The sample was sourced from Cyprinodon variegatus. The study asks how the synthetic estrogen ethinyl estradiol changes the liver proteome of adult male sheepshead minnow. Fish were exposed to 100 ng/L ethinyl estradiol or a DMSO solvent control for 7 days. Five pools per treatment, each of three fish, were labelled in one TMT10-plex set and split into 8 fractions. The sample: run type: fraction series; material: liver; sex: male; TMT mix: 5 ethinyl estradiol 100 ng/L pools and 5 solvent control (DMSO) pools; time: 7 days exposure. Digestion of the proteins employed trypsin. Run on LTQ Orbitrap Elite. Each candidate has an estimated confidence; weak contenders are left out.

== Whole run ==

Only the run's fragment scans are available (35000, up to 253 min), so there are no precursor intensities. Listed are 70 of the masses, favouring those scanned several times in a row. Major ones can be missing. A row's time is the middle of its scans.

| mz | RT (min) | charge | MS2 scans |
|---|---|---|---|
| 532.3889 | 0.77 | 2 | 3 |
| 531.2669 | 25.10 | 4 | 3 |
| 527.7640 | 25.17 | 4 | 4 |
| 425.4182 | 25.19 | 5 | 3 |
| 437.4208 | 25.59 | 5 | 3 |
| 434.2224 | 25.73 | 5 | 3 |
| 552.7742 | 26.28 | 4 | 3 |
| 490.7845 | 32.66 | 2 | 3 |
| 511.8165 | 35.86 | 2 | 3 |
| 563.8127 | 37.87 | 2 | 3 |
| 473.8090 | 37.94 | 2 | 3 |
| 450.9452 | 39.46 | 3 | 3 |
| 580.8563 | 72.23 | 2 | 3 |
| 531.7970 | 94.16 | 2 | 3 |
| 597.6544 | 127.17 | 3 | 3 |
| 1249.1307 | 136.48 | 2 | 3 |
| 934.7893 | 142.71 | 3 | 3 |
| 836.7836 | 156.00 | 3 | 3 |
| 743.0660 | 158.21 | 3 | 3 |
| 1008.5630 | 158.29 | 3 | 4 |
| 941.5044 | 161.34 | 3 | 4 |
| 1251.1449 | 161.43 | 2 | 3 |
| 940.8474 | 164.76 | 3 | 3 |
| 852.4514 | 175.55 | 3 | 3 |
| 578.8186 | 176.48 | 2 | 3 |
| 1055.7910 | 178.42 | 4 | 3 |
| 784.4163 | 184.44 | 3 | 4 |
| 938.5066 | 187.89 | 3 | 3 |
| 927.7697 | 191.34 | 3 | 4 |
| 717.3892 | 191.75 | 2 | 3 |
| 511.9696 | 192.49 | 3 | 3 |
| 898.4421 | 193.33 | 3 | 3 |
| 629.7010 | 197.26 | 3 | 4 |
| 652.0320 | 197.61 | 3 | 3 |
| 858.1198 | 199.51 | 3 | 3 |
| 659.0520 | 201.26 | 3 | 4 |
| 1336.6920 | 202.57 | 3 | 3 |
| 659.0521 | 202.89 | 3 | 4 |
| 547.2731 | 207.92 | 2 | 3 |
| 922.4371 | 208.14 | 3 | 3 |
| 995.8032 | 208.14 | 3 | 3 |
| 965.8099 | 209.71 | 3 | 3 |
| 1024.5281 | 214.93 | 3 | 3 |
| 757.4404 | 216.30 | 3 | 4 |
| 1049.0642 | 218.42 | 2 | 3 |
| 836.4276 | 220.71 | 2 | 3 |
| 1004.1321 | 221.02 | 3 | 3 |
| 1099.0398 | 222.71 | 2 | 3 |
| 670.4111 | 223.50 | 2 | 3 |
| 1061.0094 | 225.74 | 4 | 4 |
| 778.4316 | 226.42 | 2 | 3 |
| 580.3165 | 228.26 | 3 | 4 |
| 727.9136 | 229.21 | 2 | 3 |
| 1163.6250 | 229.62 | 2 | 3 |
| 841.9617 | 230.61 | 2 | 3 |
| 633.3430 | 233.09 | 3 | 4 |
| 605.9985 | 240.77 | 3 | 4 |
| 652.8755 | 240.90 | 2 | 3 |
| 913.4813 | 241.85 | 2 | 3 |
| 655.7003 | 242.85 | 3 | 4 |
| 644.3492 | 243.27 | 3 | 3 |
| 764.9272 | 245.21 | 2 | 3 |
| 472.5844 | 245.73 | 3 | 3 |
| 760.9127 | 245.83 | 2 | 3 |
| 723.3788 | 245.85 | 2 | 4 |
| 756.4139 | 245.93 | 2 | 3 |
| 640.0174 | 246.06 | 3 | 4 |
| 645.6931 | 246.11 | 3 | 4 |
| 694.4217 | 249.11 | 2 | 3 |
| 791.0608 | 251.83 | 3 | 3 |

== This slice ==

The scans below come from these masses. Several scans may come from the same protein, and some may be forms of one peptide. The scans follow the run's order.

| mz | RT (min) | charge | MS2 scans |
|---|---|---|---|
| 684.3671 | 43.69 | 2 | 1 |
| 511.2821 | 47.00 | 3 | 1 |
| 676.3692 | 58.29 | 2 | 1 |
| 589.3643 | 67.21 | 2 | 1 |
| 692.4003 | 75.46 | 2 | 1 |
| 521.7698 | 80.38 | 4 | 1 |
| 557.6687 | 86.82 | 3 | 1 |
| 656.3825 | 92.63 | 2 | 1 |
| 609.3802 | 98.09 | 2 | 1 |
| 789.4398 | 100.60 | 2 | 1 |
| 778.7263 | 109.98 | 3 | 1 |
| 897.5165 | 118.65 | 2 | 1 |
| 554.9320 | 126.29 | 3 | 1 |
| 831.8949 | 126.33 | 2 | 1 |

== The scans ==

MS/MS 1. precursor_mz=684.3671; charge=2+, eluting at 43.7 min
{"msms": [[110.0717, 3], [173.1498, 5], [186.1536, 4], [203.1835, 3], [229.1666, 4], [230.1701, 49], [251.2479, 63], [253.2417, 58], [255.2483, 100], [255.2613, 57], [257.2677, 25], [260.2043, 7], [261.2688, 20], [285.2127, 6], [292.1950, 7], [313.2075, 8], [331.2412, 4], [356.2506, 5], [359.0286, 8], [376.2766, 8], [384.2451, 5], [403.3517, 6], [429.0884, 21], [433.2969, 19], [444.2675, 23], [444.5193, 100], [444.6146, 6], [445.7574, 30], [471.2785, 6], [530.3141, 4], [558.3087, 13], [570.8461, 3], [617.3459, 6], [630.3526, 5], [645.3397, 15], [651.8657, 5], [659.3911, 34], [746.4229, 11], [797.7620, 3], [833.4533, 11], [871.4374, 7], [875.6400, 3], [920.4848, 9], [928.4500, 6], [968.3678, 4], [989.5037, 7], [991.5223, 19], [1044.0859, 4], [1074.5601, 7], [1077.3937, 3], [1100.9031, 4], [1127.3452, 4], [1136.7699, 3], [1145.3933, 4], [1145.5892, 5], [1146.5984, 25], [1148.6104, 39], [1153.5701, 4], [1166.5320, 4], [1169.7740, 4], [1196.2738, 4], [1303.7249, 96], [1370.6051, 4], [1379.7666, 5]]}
Explained peaks:
y1 +K(+229.16)	376.2766
y2 +G	433.2969
y4 +PE	659.3911
y5 +S	746.4229
y6 +S	833.4533
y7 +S	920.4848
y8 +A	991.5223
b2-64	384.2451
b3-64	471.2785
b4-64	558.3087
b5-64	645.3397
b7-64	871.4374
b8-64	928.4500
whole tag	230.1701
Call: (+229.16)-M(+15.99)ASSSPEGK(+229.16) 90%
Source protein: NADPH--cytochrome P450 reductase (POR, A0A3Q2CN51)

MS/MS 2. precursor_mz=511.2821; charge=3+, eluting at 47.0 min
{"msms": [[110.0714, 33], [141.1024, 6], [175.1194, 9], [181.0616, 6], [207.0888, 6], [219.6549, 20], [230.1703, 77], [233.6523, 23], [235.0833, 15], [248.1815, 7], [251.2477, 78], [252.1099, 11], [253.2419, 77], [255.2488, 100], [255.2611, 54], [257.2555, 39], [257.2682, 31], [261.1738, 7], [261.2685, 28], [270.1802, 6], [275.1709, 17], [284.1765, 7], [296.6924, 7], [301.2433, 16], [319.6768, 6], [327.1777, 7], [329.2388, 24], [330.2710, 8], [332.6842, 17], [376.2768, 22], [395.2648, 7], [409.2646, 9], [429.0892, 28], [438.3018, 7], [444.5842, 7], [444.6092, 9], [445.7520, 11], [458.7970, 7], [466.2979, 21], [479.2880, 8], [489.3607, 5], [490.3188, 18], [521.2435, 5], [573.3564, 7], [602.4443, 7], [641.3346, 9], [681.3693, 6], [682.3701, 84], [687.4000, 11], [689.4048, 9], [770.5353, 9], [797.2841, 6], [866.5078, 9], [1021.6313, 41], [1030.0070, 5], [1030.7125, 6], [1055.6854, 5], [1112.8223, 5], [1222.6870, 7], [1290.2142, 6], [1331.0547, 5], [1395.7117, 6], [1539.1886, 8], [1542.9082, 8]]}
Explained peaks:
y1 +K(+229.16)	376.2768
y2 +N	490.3188
b1 +(+229.16)-V	329.2388
b2 +H	466.2979
b2^2	233.6523
b3^2 +T	284.1765
b4 +D	682.3701
y3-64	573.3564
y4-64	687.4000
b3-18^2	275.1709
b4-18^2	332.6842
a1	301.2433
a2	438.3018
immonium H	110.0714
whole tag	230.1703
Call: (+229.16)-VHTDVNM(+15.99)NK(+229.16) 98%
Source protein: NADPH--cytochrome P450 reductase (POR, A0A3Q2CN51)

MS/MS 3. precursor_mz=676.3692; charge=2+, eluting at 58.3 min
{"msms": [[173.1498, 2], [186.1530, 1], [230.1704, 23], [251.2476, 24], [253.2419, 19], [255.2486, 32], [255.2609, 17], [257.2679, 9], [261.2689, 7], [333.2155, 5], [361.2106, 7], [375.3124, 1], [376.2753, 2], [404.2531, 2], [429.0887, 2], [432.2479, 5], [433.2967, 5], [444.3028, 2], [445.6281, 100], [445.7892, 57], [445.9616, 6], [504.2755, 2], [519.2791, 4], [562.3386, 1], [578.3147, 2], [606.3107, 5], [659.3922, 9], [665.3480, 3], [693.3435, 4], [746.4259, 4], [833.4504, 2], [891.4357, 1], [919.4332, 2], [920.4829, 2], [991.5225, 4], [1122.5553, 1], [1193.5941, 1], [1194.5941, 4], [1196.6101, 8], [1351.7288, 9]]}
Compared with scan 1, the neutral mass is about 16.00 Da lighter. Recurring here: that scan's y1, y2, y4, y5, y6, y7 and y8.
Explained peaks:
y1 +K(+229.16)	376.2753
y2 +G	433.2967
y3 +E	562.3386
y4 +P	659.3922
y5 +S	746.4259
y6 +S	833.4504
y7 +S	920.4829
y8 +A	991.5225
b1 +(+229.16)-M	361.2106
b2 +A	432.2479
b3 +S	519.2791
b4 +S	606.3107
b5 +S	693.3435
b7 +PE	919.4332
a1	333.2155
a2	404.2531
a4	578.3147
a5	665.3480
precursor	1351.7288
whole tag	230.1704
Call: (+229.16)-MASSSPEGK(+229.16) 99%
Source protein: NADPH--cytochrome P450 reductase (POR, A0A3Q2CN51)

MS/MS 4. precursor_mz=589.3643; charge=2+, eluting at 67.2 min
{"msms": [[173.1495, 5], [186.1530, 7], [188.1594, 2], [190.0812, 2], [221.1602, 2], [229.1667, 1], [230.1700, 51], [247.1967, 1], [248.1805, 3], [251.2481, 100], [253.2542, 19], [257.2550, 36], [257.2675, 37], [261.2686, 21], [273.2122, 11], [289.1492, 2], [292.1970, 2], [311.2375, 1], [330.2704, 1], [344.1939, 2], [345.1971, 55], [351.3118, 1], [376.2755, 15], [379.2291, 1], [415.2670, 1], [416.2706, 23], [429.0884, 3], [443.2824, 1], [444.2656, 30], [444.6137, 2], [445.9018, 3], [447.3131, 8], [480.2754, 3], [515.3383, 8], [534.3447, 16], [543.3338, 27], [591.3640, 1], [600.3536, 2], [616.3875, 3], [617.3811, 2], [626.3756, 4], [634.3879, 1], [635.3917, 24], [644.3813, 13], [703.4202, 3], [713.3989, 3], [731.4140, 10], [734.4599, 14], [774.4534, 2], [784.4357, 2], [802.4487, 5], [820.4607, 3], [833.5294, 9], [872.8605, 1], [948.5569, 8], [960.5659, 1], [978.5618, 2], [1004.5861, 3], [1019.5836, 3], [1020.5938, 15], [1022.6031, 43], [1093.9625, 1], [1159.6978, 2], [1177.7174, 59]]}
Explained peaks:
y1 +K(+229.16)	376.2755
y2 +A	447.3131
y3 +S	534.3447
y4 +T	635.3917
y5 +V	734.4599
y6 +V	833.5294
b1 +(+229.16)-D	345.1971
b2 +V	444.2656
b3 +V	543.3338
b4 +T	644.3813
b5 +S	731.4140
b6 +A	802.4487
y4-18	617.3811
b4-18	626.3756
b5-18	713.3989
b6-18	784.4357
a2	416.2706
a3	515.3383
a4	616.3875
a5	703.4202
a6	774.4534
precursor	1177.7174
whole tag	230.1700
Call: (+229.16)-DVVTSAK(+229.16) 99%
Source protein: Perilipin (A0A3Q2E7Y8)

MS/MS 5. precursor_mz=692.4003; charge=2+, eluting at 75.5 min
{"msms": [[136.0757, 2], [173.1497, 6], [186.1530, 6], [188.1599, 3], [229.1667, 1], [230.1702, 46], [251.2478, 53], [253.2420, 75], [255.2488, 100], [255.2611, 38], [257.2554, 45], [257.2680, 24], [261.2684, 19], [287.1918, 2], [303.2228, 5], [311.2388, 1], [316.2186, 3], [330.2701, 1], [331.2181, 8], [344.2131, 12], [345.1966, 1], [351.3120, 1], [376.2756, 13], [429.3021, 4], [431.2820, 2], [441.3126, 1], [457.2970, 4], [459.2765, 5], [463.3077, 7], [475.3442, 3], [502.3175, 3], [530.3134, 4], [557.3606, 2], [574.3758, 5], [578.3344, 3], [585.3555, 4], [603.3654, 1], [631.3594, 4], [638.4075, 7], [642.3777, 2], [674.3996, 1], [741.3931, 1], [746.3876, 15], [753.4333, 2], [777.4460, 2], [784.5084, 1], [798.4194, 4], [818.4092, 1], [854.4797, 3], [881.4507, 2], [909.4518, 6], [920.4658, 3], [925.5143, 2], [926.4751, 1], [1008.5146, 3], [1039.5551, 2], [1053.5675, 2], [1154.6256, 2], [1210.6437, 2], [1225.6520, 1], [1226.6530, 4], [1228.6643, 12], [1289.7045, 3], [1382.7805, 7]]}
Explained peaks:
y1 +K(+229.16)	376.2756
y2 +V	475.3442
y3 +Y	638.4075
y4 +D	753.4333
y5 +T	854.4797
y6 +A	925.5143
y7 +Q	1053.5675
b1 +(+229.16)-T	331.2181
b2 +Q	459.2765
b3 +A	530.3134
b4 +T	631.3594
b5 +D	746.3876
b6 +Y	909.4518
b7 +V	1008.5146
a1	303.2228
a2	431.2820
a3	502.3175
a4	603.3654
a6	881.4507
immonium Y	136.0757
whole tag	230.1702
Call: (+229.16)-TQATDYVK(+229.16) 90%
Source protein: NADPH--cytochrome P450 reductase (POR, A0A3Q2CN51)

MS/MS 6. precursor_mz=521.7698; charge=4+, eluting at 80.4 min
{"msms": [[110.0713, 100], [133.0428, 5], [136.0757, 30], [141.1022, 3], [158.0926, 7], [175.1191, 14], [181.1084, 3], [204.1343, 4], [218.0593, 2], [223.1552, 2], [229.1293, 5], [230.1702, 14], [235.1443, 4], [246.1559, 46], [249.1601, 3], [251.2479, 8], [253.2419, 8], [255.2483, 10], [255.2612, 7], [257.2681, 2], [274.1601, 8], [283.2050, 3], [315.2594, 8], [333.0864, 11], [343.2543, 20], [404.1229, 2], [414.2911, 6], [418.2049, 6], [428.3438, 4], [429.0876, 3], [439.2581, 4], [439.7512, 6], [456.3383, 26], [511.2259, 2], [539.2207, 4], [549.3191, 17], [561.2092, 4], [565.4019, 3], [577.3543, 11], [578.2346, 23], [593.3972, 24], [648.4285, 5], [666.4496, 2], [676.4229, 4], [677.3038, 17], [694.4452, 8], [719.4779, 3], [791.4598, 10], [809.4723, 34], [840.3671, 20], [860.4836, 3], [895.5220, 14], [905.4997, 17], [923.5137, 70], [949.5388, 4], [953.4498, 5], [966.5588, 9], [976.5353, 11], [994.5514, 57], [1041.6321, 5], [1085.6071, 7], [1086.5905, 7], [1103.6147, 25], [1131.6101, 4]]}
Explained peaks:
y1 +R	175.1191
y2 +A	246.1559
y4 +GD	418.2049
y5 +C(+57.02)	578.2346
y6 +V	677.3038
y7 +Y	840.3671
y8 +I	953.4498
b1 +(+229.16)-L	343.2543
b2 +I	456.3383
b3 +H	593.3972
b4 +T	694.4452
b5 +D	809.4723
b6 +N	923.5137
b7 +A	994.5514
b8 +H	1131.6101
y1-17	158.0926
y2-17	229.1293
y5-17	561.2092
b5-18	791.4598
b6-18	905.4997
b7-18	976.5353
a1	315.2594
a2	428.3438
a3	565.4019
a4	666.4496
a6	895.5220
a7	966.5588
a8	1103.6147
int. C(+57.02)G	218.0593
int. C(+57.02)GD	333.0864
int. C(+57.02)GDA	404.1229
immonium H	110.0713
immonium C(cam)	133.0428
immonium Y	136.0757
whole tag	230.1702
Call: (+229.16)-LIHTDNAHIYVC(+57.02)GDAR 99%
Source protein: NADPH--cytochrome P450 reductase (POR, A0A3Q2CN51)

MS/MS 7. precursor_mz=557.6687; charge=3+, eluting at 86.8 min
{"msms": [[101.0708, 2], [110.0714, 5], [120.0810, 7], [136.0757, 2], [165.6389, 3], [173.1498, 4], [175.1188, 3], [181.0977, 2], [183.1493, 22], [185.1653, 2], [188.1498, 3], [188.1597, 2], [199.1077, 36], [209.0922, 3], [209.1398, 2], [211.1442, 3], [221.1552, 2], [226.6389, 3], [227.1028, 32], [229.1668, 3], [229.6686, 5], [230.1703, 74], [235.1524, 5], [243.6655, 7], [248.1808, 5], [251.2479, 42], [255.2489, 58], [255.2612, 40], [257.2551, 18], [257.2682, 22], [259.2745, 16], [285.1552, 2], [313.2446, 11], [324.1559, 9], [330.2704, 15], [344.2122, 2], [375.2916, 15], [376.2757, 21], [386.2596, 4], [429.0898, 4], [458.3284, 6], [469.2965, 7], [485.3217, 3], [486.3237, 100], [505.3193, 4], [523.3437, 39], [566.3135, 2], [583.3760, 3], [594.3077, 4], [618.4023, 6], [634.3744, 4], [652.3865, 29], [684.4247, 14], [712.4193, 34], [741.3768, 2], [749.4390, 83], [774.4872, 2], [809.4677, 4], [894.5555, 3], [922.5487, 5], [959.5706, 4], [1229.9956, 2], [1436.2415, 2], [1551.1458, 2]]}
Explained peaks:
y1 +K(+229.16)	376.2757
y2 +F	523.3437
y3 +E	652.3865
y4 +P	749.4390
y6 +PI	959.5706
b2 +K(+229.16)Q	486.3237
b2^2	243.6655
b3 +P	583.3760
b4 +E	712.4193
b5 +P	809.4677
b6 +I	922.5487
y3-18	634.3744
b2-17	469.2965
b2-17^2	235.1524
b8-17^2	566.3135
a1	330.2704
a2	458.3284
a4	684.4247
a6	894.5555
int. PI-28	183.1493
int. PE-28	199.1077
int. PE-18	209.0922
int. PI	211.1442
int. PE	227.1028
int. PEP	324.1559
immonium Q	101.0708
immonium F	120.0810
whole tag	230.1703
Call: K(+229.16)QPEPIPEFK(+229.16) 98%
Source protein: NADPH--cytochrome P450 reductase (POR, A0A3Q2CN51)

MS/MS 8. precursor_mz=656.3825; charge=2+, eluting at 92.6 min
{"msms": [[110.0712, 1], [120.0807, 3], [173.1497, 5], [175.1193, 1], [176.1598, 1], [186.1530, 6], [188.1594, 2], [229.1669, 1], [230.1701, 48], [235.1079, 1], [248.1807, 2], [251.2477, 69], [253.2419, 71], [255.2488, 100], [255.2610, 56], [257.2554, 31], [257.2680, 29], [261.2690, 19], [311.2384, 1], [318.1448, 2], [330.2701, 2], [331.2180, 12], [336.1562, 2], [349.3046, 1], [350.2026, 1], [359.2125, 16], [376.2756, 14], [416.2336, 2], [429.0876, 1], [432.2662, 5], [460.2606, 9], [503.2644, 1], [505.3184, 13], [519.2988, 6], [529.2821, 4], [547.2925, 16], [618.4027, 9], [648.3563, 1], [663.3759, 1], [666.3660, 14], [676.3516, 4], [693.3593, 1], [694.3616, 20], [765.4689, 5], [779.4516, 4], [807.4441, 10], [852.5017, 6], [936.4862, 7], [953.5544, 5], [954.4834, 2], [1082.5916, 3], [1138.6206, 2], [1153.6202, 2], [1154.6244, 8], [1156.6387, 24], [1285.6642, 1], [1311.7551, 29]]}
Explained peaks:
y1 +K(+229.16)	376.2756
y2 +E	505.3184
y3 +I	618.4027
y4 +F	765.4689
y5 +S	852.5017
y6 +T	953.5544
b1 +(+229.16)-E	359.2125
b2 +T	460.2606
b3 +S	547.2925
b4 +F	694.3616
b5 +I	807.4441
b6 +E	936.4862
b3-18	529.2821
b4-18	676.3516
a1	331.2180
a2	432.2662
a3	519.2988
a4	666.3660
a5	779.4516
precursor	1311.7551
int. TSF-18	318.1448
int. TSF	336.1562
immonium F	120.0807
whole tag	230.1701
Call: (+229.16)-ETSFIEK(+229.16) 99%
Source protein: NADPH--cytochrome P450 reductase (POR, A0A3Q2CN51)

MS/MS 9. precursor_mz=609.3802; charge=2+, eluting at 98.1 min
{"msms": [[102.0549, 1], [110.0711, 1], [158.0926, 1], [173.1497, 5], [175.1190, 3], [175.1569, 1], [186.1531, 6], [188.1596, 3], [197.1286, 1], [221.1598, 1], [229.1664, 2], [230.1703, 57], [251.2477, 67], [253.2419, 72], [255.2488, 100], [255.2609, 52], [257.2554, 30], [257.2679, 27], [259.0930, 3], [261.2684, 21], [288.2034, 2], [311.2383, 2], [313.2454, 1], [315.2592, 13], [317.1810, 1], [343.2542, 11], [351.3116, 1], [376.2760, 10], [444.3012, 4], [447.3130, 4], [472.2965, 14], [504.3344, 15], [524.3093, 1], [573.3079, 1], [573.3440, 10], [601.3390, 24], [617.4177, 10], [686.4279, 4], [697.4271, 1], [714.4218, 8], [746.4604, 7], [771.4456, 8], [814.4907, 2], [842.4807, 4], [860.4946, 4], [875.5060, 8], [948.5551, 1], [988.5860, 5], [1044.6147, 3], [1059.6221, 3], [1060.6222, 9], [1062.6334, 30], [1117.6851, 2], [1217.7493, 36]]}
Explained peaks:
y1 +K(+229.16)	376.2760
y2 +A	447.3130
y3 +G	504.3344
y4 +L	617.4177
y5 +E	746.4604
y6 +E	875.5060
b1 +(+229.16)-L	343.2542
b2 +E	472.2965
b3 +E	601.3390
b4 +L	714.4218
b5 +G	771.4456
b6 +A	842.4807
a1	315.2592
a2	444.3012
a3	573.3440
a4	686.4279
a6	814.4907
precursor	1217.7493
immonium E	102.0549
whole tag	230.1703
Call: (+229.16)-LEELGAK(+229.16) 98%
Source protein: NADPH--cytochrome P450 reductase (POR, A0A3Q2CN51)

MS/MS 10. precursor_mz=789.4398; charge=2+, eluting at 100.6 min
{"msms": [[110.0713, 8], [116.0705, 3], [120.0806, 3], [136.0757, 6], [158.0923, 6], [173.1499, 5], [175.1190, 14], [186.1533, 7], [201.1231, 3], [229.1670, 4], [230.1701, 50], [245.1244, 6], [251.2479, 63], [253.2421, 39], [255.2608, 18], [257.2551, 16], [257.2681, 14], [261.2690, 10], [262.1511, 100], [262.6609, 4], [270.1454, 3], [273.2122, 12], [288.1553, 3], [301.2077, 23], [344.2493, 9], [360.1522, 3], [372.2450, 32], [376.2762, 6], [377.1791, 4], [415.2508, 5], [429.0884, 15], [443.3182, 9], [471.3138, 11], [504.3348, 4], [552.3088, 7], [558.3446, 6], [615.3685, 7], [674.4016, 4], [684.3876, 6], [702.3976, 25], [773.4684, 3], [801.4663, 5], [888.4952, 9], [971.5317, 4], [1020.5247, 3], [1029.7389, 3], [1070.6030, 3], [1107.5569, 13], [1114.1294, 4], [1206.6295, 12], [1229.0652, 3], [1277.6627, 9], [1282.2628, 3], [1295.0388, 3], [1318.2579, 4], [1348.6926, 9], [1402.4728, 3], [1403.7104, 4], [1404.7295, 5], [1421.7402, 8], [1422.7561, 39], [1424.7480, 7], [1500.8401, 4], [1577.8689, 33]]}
Explained peaks:
y1 +R	175.1190
y2 +S	262.1511
y3 +D	377.1791
y10	1020.5247
y11 +S	1107.5569
y12 +V	1206.6295
y13 +A	1277.6627
b1 +(+229.16)-A	301.2077
b2 +A	372.2450
b3 +V	471.3138
b4 +S	558.3446
b5 +G	615.3685
b6 +S	702.3976
b7 +V	801.4663
b8 +S	888.4952
y1-17	158.0923
y2-17	245.1244
y3-17	360.1522
b6-18	684.3876
b9-18	971.5317
b10-18	1070.6030
a1	273.2122
a2	344.2493
a3	443.3182
a6	674.4016
a7	773.4684
precursor	1577.8689
int. TV	201.1231
int. VST-18	270.1454
int. VST	288.1553
whole tag	230.1701
Call: (+229.16)-AAVSGSVSTVLDSR 99%
Source protein: Perilipin (A0A3Q2E7Y8)

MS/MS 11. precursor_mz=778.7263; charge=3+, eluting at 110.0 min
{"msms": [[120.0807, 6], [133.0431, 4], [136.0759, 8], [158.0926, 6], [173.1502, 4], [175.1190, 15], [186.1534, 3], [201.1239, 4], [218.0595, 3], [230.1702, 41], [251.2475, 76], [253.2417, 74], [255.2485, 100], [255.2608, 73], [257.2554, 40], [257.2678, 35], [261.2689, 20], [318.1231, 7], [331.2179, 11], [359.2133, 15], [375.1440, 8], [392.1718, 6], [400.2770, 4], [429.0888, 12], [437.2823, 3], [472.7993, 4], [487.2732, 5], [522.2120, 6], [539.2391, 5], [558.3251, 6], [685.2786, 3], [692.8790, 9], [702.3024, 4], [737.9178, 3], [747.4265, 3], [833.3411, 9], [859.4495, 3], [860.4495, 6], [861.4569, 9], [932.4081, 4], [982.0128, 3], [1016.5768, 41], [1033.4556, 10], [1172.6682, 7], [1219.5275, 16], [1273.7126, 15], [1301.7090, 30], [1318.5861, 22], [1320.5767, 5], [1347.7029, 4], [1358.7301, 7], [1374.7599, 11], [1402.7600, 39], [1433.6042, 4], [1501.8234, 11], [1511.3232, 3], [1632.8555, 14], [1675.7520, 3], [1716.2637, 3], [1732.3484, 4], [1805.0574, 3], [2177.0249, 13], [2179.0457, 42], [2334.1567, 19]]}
Explained peaks:
y1 +R	175.1190
y3 +GC(+57.02)	392.1718
y4 +F	539.2391
y5 +Y	702.3024
y6 +M	833.3411
y7 +V	932.4081
y8 +T	1033.4556
y10 +GE	1219.5275
y11 +V	1318.5861
y12 +D	1433.6042
b1 +(+229.16)-E	359.2133
b2 +Q	487.2732
b5 +GK(+229.16)D	1016.5768
b6^2 +V	558.3251
b7 +G	1172.6682
b8 +E	1301.7090
b9 +T	1402.7600
b10 +V	1501.8234
b11 +M	1632.8555
y1-17	158.0926
y2-17	318.1231
y3-17	375.1440
y4-17	522.2120
y5-17	685.2786
b9-18^2	692.8790
a1	331.2179
a8	1273.7126
a9	1374.7599
precursor	2334.1567
immonium F	120.0807
immonium C(cam)	133.0431
immonium Y	136.0759
whole tag	230.1702
Call: (+229.16)-EQGK(+229.16)DVGETVMYFGC(+57.02)R 99%
Source protein: NADPH--cytochrome P450 reductase (POR, A0A3Q2CN51)

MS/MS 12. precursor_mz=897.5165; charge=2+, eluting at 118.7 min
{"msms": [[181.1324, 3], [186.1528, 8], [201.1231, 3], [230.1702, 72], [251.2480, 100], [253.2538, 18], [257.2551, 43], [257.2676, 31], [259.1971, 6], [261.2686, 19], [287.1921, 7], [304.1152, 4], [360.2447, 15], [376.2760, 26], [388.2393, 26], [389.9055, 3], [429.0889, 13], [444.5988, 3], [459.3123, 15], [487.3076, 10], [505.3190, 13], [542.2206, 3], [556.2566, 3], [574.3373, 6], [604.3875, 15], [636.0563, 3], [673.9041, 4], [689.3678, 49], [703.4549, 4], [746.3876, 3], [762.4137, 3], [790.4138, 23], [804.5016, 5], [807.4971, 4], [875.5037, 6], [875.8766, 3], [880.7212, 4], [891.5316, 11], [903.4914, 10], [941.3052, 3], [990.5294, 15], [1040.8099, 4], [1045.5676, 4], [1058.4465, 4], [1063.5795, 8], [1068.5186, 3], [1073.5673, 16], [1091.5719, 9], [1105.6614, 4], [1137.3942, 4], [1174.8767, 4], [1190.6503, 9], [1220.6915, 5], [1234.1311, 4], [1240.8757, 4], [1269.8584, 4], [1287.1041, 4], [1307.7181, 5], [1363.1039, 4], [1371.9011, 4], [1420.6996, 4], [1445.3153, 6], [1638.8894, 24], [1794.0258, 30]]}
Explained peaks:
y1 +K(+229.16)	376.2760
y2 +E	505.3190
y3 +V	604.3875
y4 +V	703.4549
y5 +T	804.5016
y6 +S	891.5316
y8 +TL	1105.6614
y9 +D	1220.6915
y10 +S	1307.7181
b1 +(+229.16)-G	287.1921
b2 +T	388.2393
b3 +V	487.3076
b4 +S	574.3373
b5 +D	689.3678
b6 +T	790.4138
b7 +L	903.4914
b8 +S	990.5294
b9 +T	1091.5719
b10 +V	1190.6503
b9-18	1073.5673
a1	259.1971
a2	360.2447
a3	459.3123
a6	762.4137
a7	875.5037
a9	1063.5795
precursor	1794.0258
int. SDT	304.1152
whole tag	230.1702
Call: (+229.16)-GTVSDTLSTVVEK(+229.16) 99%
Source protein: Perilipin (A0A3Q2E7Y8)

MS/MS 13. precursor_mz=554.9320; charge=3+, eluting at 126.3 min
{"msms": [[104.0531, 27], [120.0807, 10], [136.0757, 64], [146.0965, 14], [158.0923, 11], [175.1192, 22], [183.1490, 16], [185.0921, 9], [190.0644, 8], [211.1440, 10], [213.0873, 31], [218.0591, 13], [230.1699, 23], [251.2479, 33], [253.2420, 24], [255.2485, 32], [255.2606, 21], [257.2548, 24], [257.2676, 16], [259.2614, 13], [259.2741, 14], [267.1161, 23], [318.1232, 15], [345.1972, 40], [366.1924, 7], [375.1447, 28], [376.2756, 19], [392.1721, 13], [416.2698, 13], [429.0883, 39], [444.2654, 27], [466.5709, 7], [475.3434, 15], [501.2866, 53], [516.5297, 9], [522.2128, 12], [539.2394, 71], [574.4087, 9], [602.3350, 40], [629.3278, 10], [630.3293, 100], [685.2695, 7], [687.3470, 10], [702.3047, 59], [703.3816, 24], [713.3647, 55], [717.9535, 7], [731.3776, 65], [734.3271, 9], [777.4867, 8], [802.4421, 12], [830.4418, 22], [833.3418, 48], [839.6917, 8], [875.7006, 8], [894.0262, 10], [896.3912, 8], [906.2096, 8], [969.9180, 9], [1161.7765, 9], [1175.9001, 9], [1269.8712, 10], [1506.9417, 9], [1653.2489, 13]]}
Against scan 11, this peptide measures about 671.38 Da lighter. The peaks in common include that scan's y1, y3, y4, y5 and y6. Moved by the same mass: that scan's b5 to 345.1972 (b1 here), b7 to 501.2866 (b3 here), b8 to 630.3293 (b4 here), b9 to 731.3776 (b5 here), b10 to 830.4418 (b6 here).
Explained peaks:
y1 +R	175.1192
y3 +GC(+57.02)	392.1721
y4 +F	539.2394
y5 +Y	702.3047
y6 +M	833.3418
b1 +(+229.16)-D	345.1972
b2 +V	444.2654
b3 +G	501.2866
b4 +E	630.3293
b5 +T	731.3776
b6 +V	830.4418
y1-17	158.0923
y2-17	318.1232
y3-17	375.1447
y4-17	522.2128
y5-17	685.2695
b5-18	713.3647
a2	416.2698
a4	602.3350
a5	703.3816
int. GC(+57.02)-28	190.0644
int. GC(+57.02)	218.0591
immonium M	104.0531
immonium F	120.0807
immonium Y	136.0757
whole tag	230.1699
Call: (+229.16)-DVGETVMYFGC(+57.02)R 99%
Source protein: NADPH--cytochrome P450 reductase (POR, A0A3Q2CN51)

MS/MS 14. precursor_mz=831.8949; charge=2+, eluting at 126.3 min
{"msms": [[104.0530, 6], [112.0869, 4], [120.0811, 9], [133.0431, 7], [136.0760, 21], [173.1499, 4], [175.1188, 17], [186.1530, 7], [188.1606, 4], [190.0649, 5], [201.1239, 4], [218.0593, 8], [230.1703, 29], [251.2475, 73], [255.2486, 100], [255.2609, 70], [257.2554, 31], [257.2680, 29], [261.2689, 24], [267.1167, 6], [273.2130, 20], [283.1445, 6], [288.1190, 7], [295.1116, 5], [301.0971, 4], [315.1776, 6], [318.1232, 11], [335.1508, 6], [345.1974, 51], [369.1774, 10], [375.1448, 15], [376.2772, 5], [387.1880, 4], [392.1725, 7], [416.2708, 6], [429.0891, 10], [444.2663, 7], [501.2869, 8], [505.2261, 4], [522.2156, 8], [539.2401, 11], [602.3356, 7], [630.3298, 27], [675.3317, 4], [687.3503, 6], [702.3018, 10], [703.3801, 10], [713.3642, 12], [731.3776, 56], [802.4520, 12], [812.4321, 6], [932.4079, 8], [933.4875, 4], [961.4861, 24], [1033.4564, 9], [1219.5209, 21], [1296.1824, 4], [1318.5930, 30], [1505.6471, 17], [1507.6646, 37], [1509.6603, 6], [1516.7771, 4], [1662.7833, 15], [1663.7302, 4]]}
The same neutral mass as scan 13, at another charge and at about the same time. Shared peaks include that scan's b2, b3, b4, b5, y1, y3, y4 and y5.
Explained peaks:
y1 +R	175.1188
y2 +C(+57.02)	335.1508
y3 +G	392.1725
y4 +F	539.2401
y5 +Y	702.3018
y7 +VM	932.4079
y8 +T	1033.4564
y10 +GE	1219.5209
y11 +V	1318.5930
b1 +(+229.16)-D	345.1974
b2 +V	444.2663
b3 +G	501.2869
b4 +E	630.3298
b5 +T	731.3776
b7 +VM	961.4861
y2-17	318.1232
y3-17	375.1448
y4-17	522.2156
b5-18	713.3642
b6-18	812.4321
a2	416.2708
a4	602.3356
a5	703.3801
a7	933.4875
precursor	1662.7833
int. GET	288.1190
int. VGET	387.1880
immonium M	104.0530
immonium R-17	112.0869
immonium F	120.0811
immonium C(cam)	133.0431
immonium Y	136.0760
whole tag	230.1703
Call: (+229.16)-DVGETVMYFGC(+57.02)R 99%
Source protein: NADPH--cytochrome P450 reductase (POR, A0A3Q2CN51)

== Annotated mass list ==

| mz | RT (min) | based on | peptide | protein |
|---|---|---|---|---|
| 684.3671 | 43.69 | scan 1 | (+229.16)-M(+15.99)ASSSPEGK(+229.16) | POR |
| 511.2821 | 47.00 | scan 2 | (+229.16)-VHTDVNM(+15.99)NK(+229.16) | POR |
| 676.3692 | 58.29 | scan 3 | (+229.16)-MASSSPEGK(+229.16) | POR |
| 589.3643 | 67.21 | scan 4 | (+229.16)-DVVTSAK(+229.16) | Perilipin (A0A3Q2E7Y8) |
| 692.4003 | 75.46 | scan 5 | (+229.16)-TQATDYVK(+229.16) | POR |
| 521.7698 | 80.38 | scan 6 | (+229.16)-LIHTDNAHIYVC(+57.02)GDAR | POR |
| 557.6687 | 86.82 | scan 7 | K(+229.16)QPEPIPEFK(+229.16) | POR |
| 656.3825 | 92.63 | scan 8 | (+229.16)-ETSFIEK(+229.16) | POR |
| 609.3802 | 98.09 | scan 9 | (+229.16)-LEELGAK(+229.16) | POR |
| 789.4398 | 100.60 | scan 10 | (+229.16)-AAVSGSVSTVLDSR | Perilipin (A0A3Q2E7Y8) |
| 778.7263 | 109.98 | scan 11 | (+229.16)-EQGK(+229.16)DVGETVMYFGC(+57.02)R | POR |
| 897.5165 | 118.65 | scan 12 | (+229.16)-GTVSDTLSTVVEK(+229.16) | Perilipin (A0A3Q2E7Y8) |
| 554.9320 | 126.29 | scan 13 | (+229.16)-DVGETVMYFGC(+57.02)R | POR |
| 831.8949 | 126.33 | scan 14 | (+229.16)-DVGETVMYFGC(+57.02)R | POR |

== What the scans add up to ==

- Scans 1, 2, 3, 5, 6, 7, 8, 9, 11, 13 and 14: 9 peptides of NADPH--cytochrome P450 reductase (POR, A0A3Q2CN51). These scans cover residues 46-55, 66-72, 193-199, 250-258, 406-414, 550-565, 617-632 and 655-662 of its 676 residues.
- Scans 4, 10 and 12: 3 peptides of Perilipin (A0A3Q2E7Y8). These scans cover residues 110-116, 128-140 and 154-167 of its 439 residues.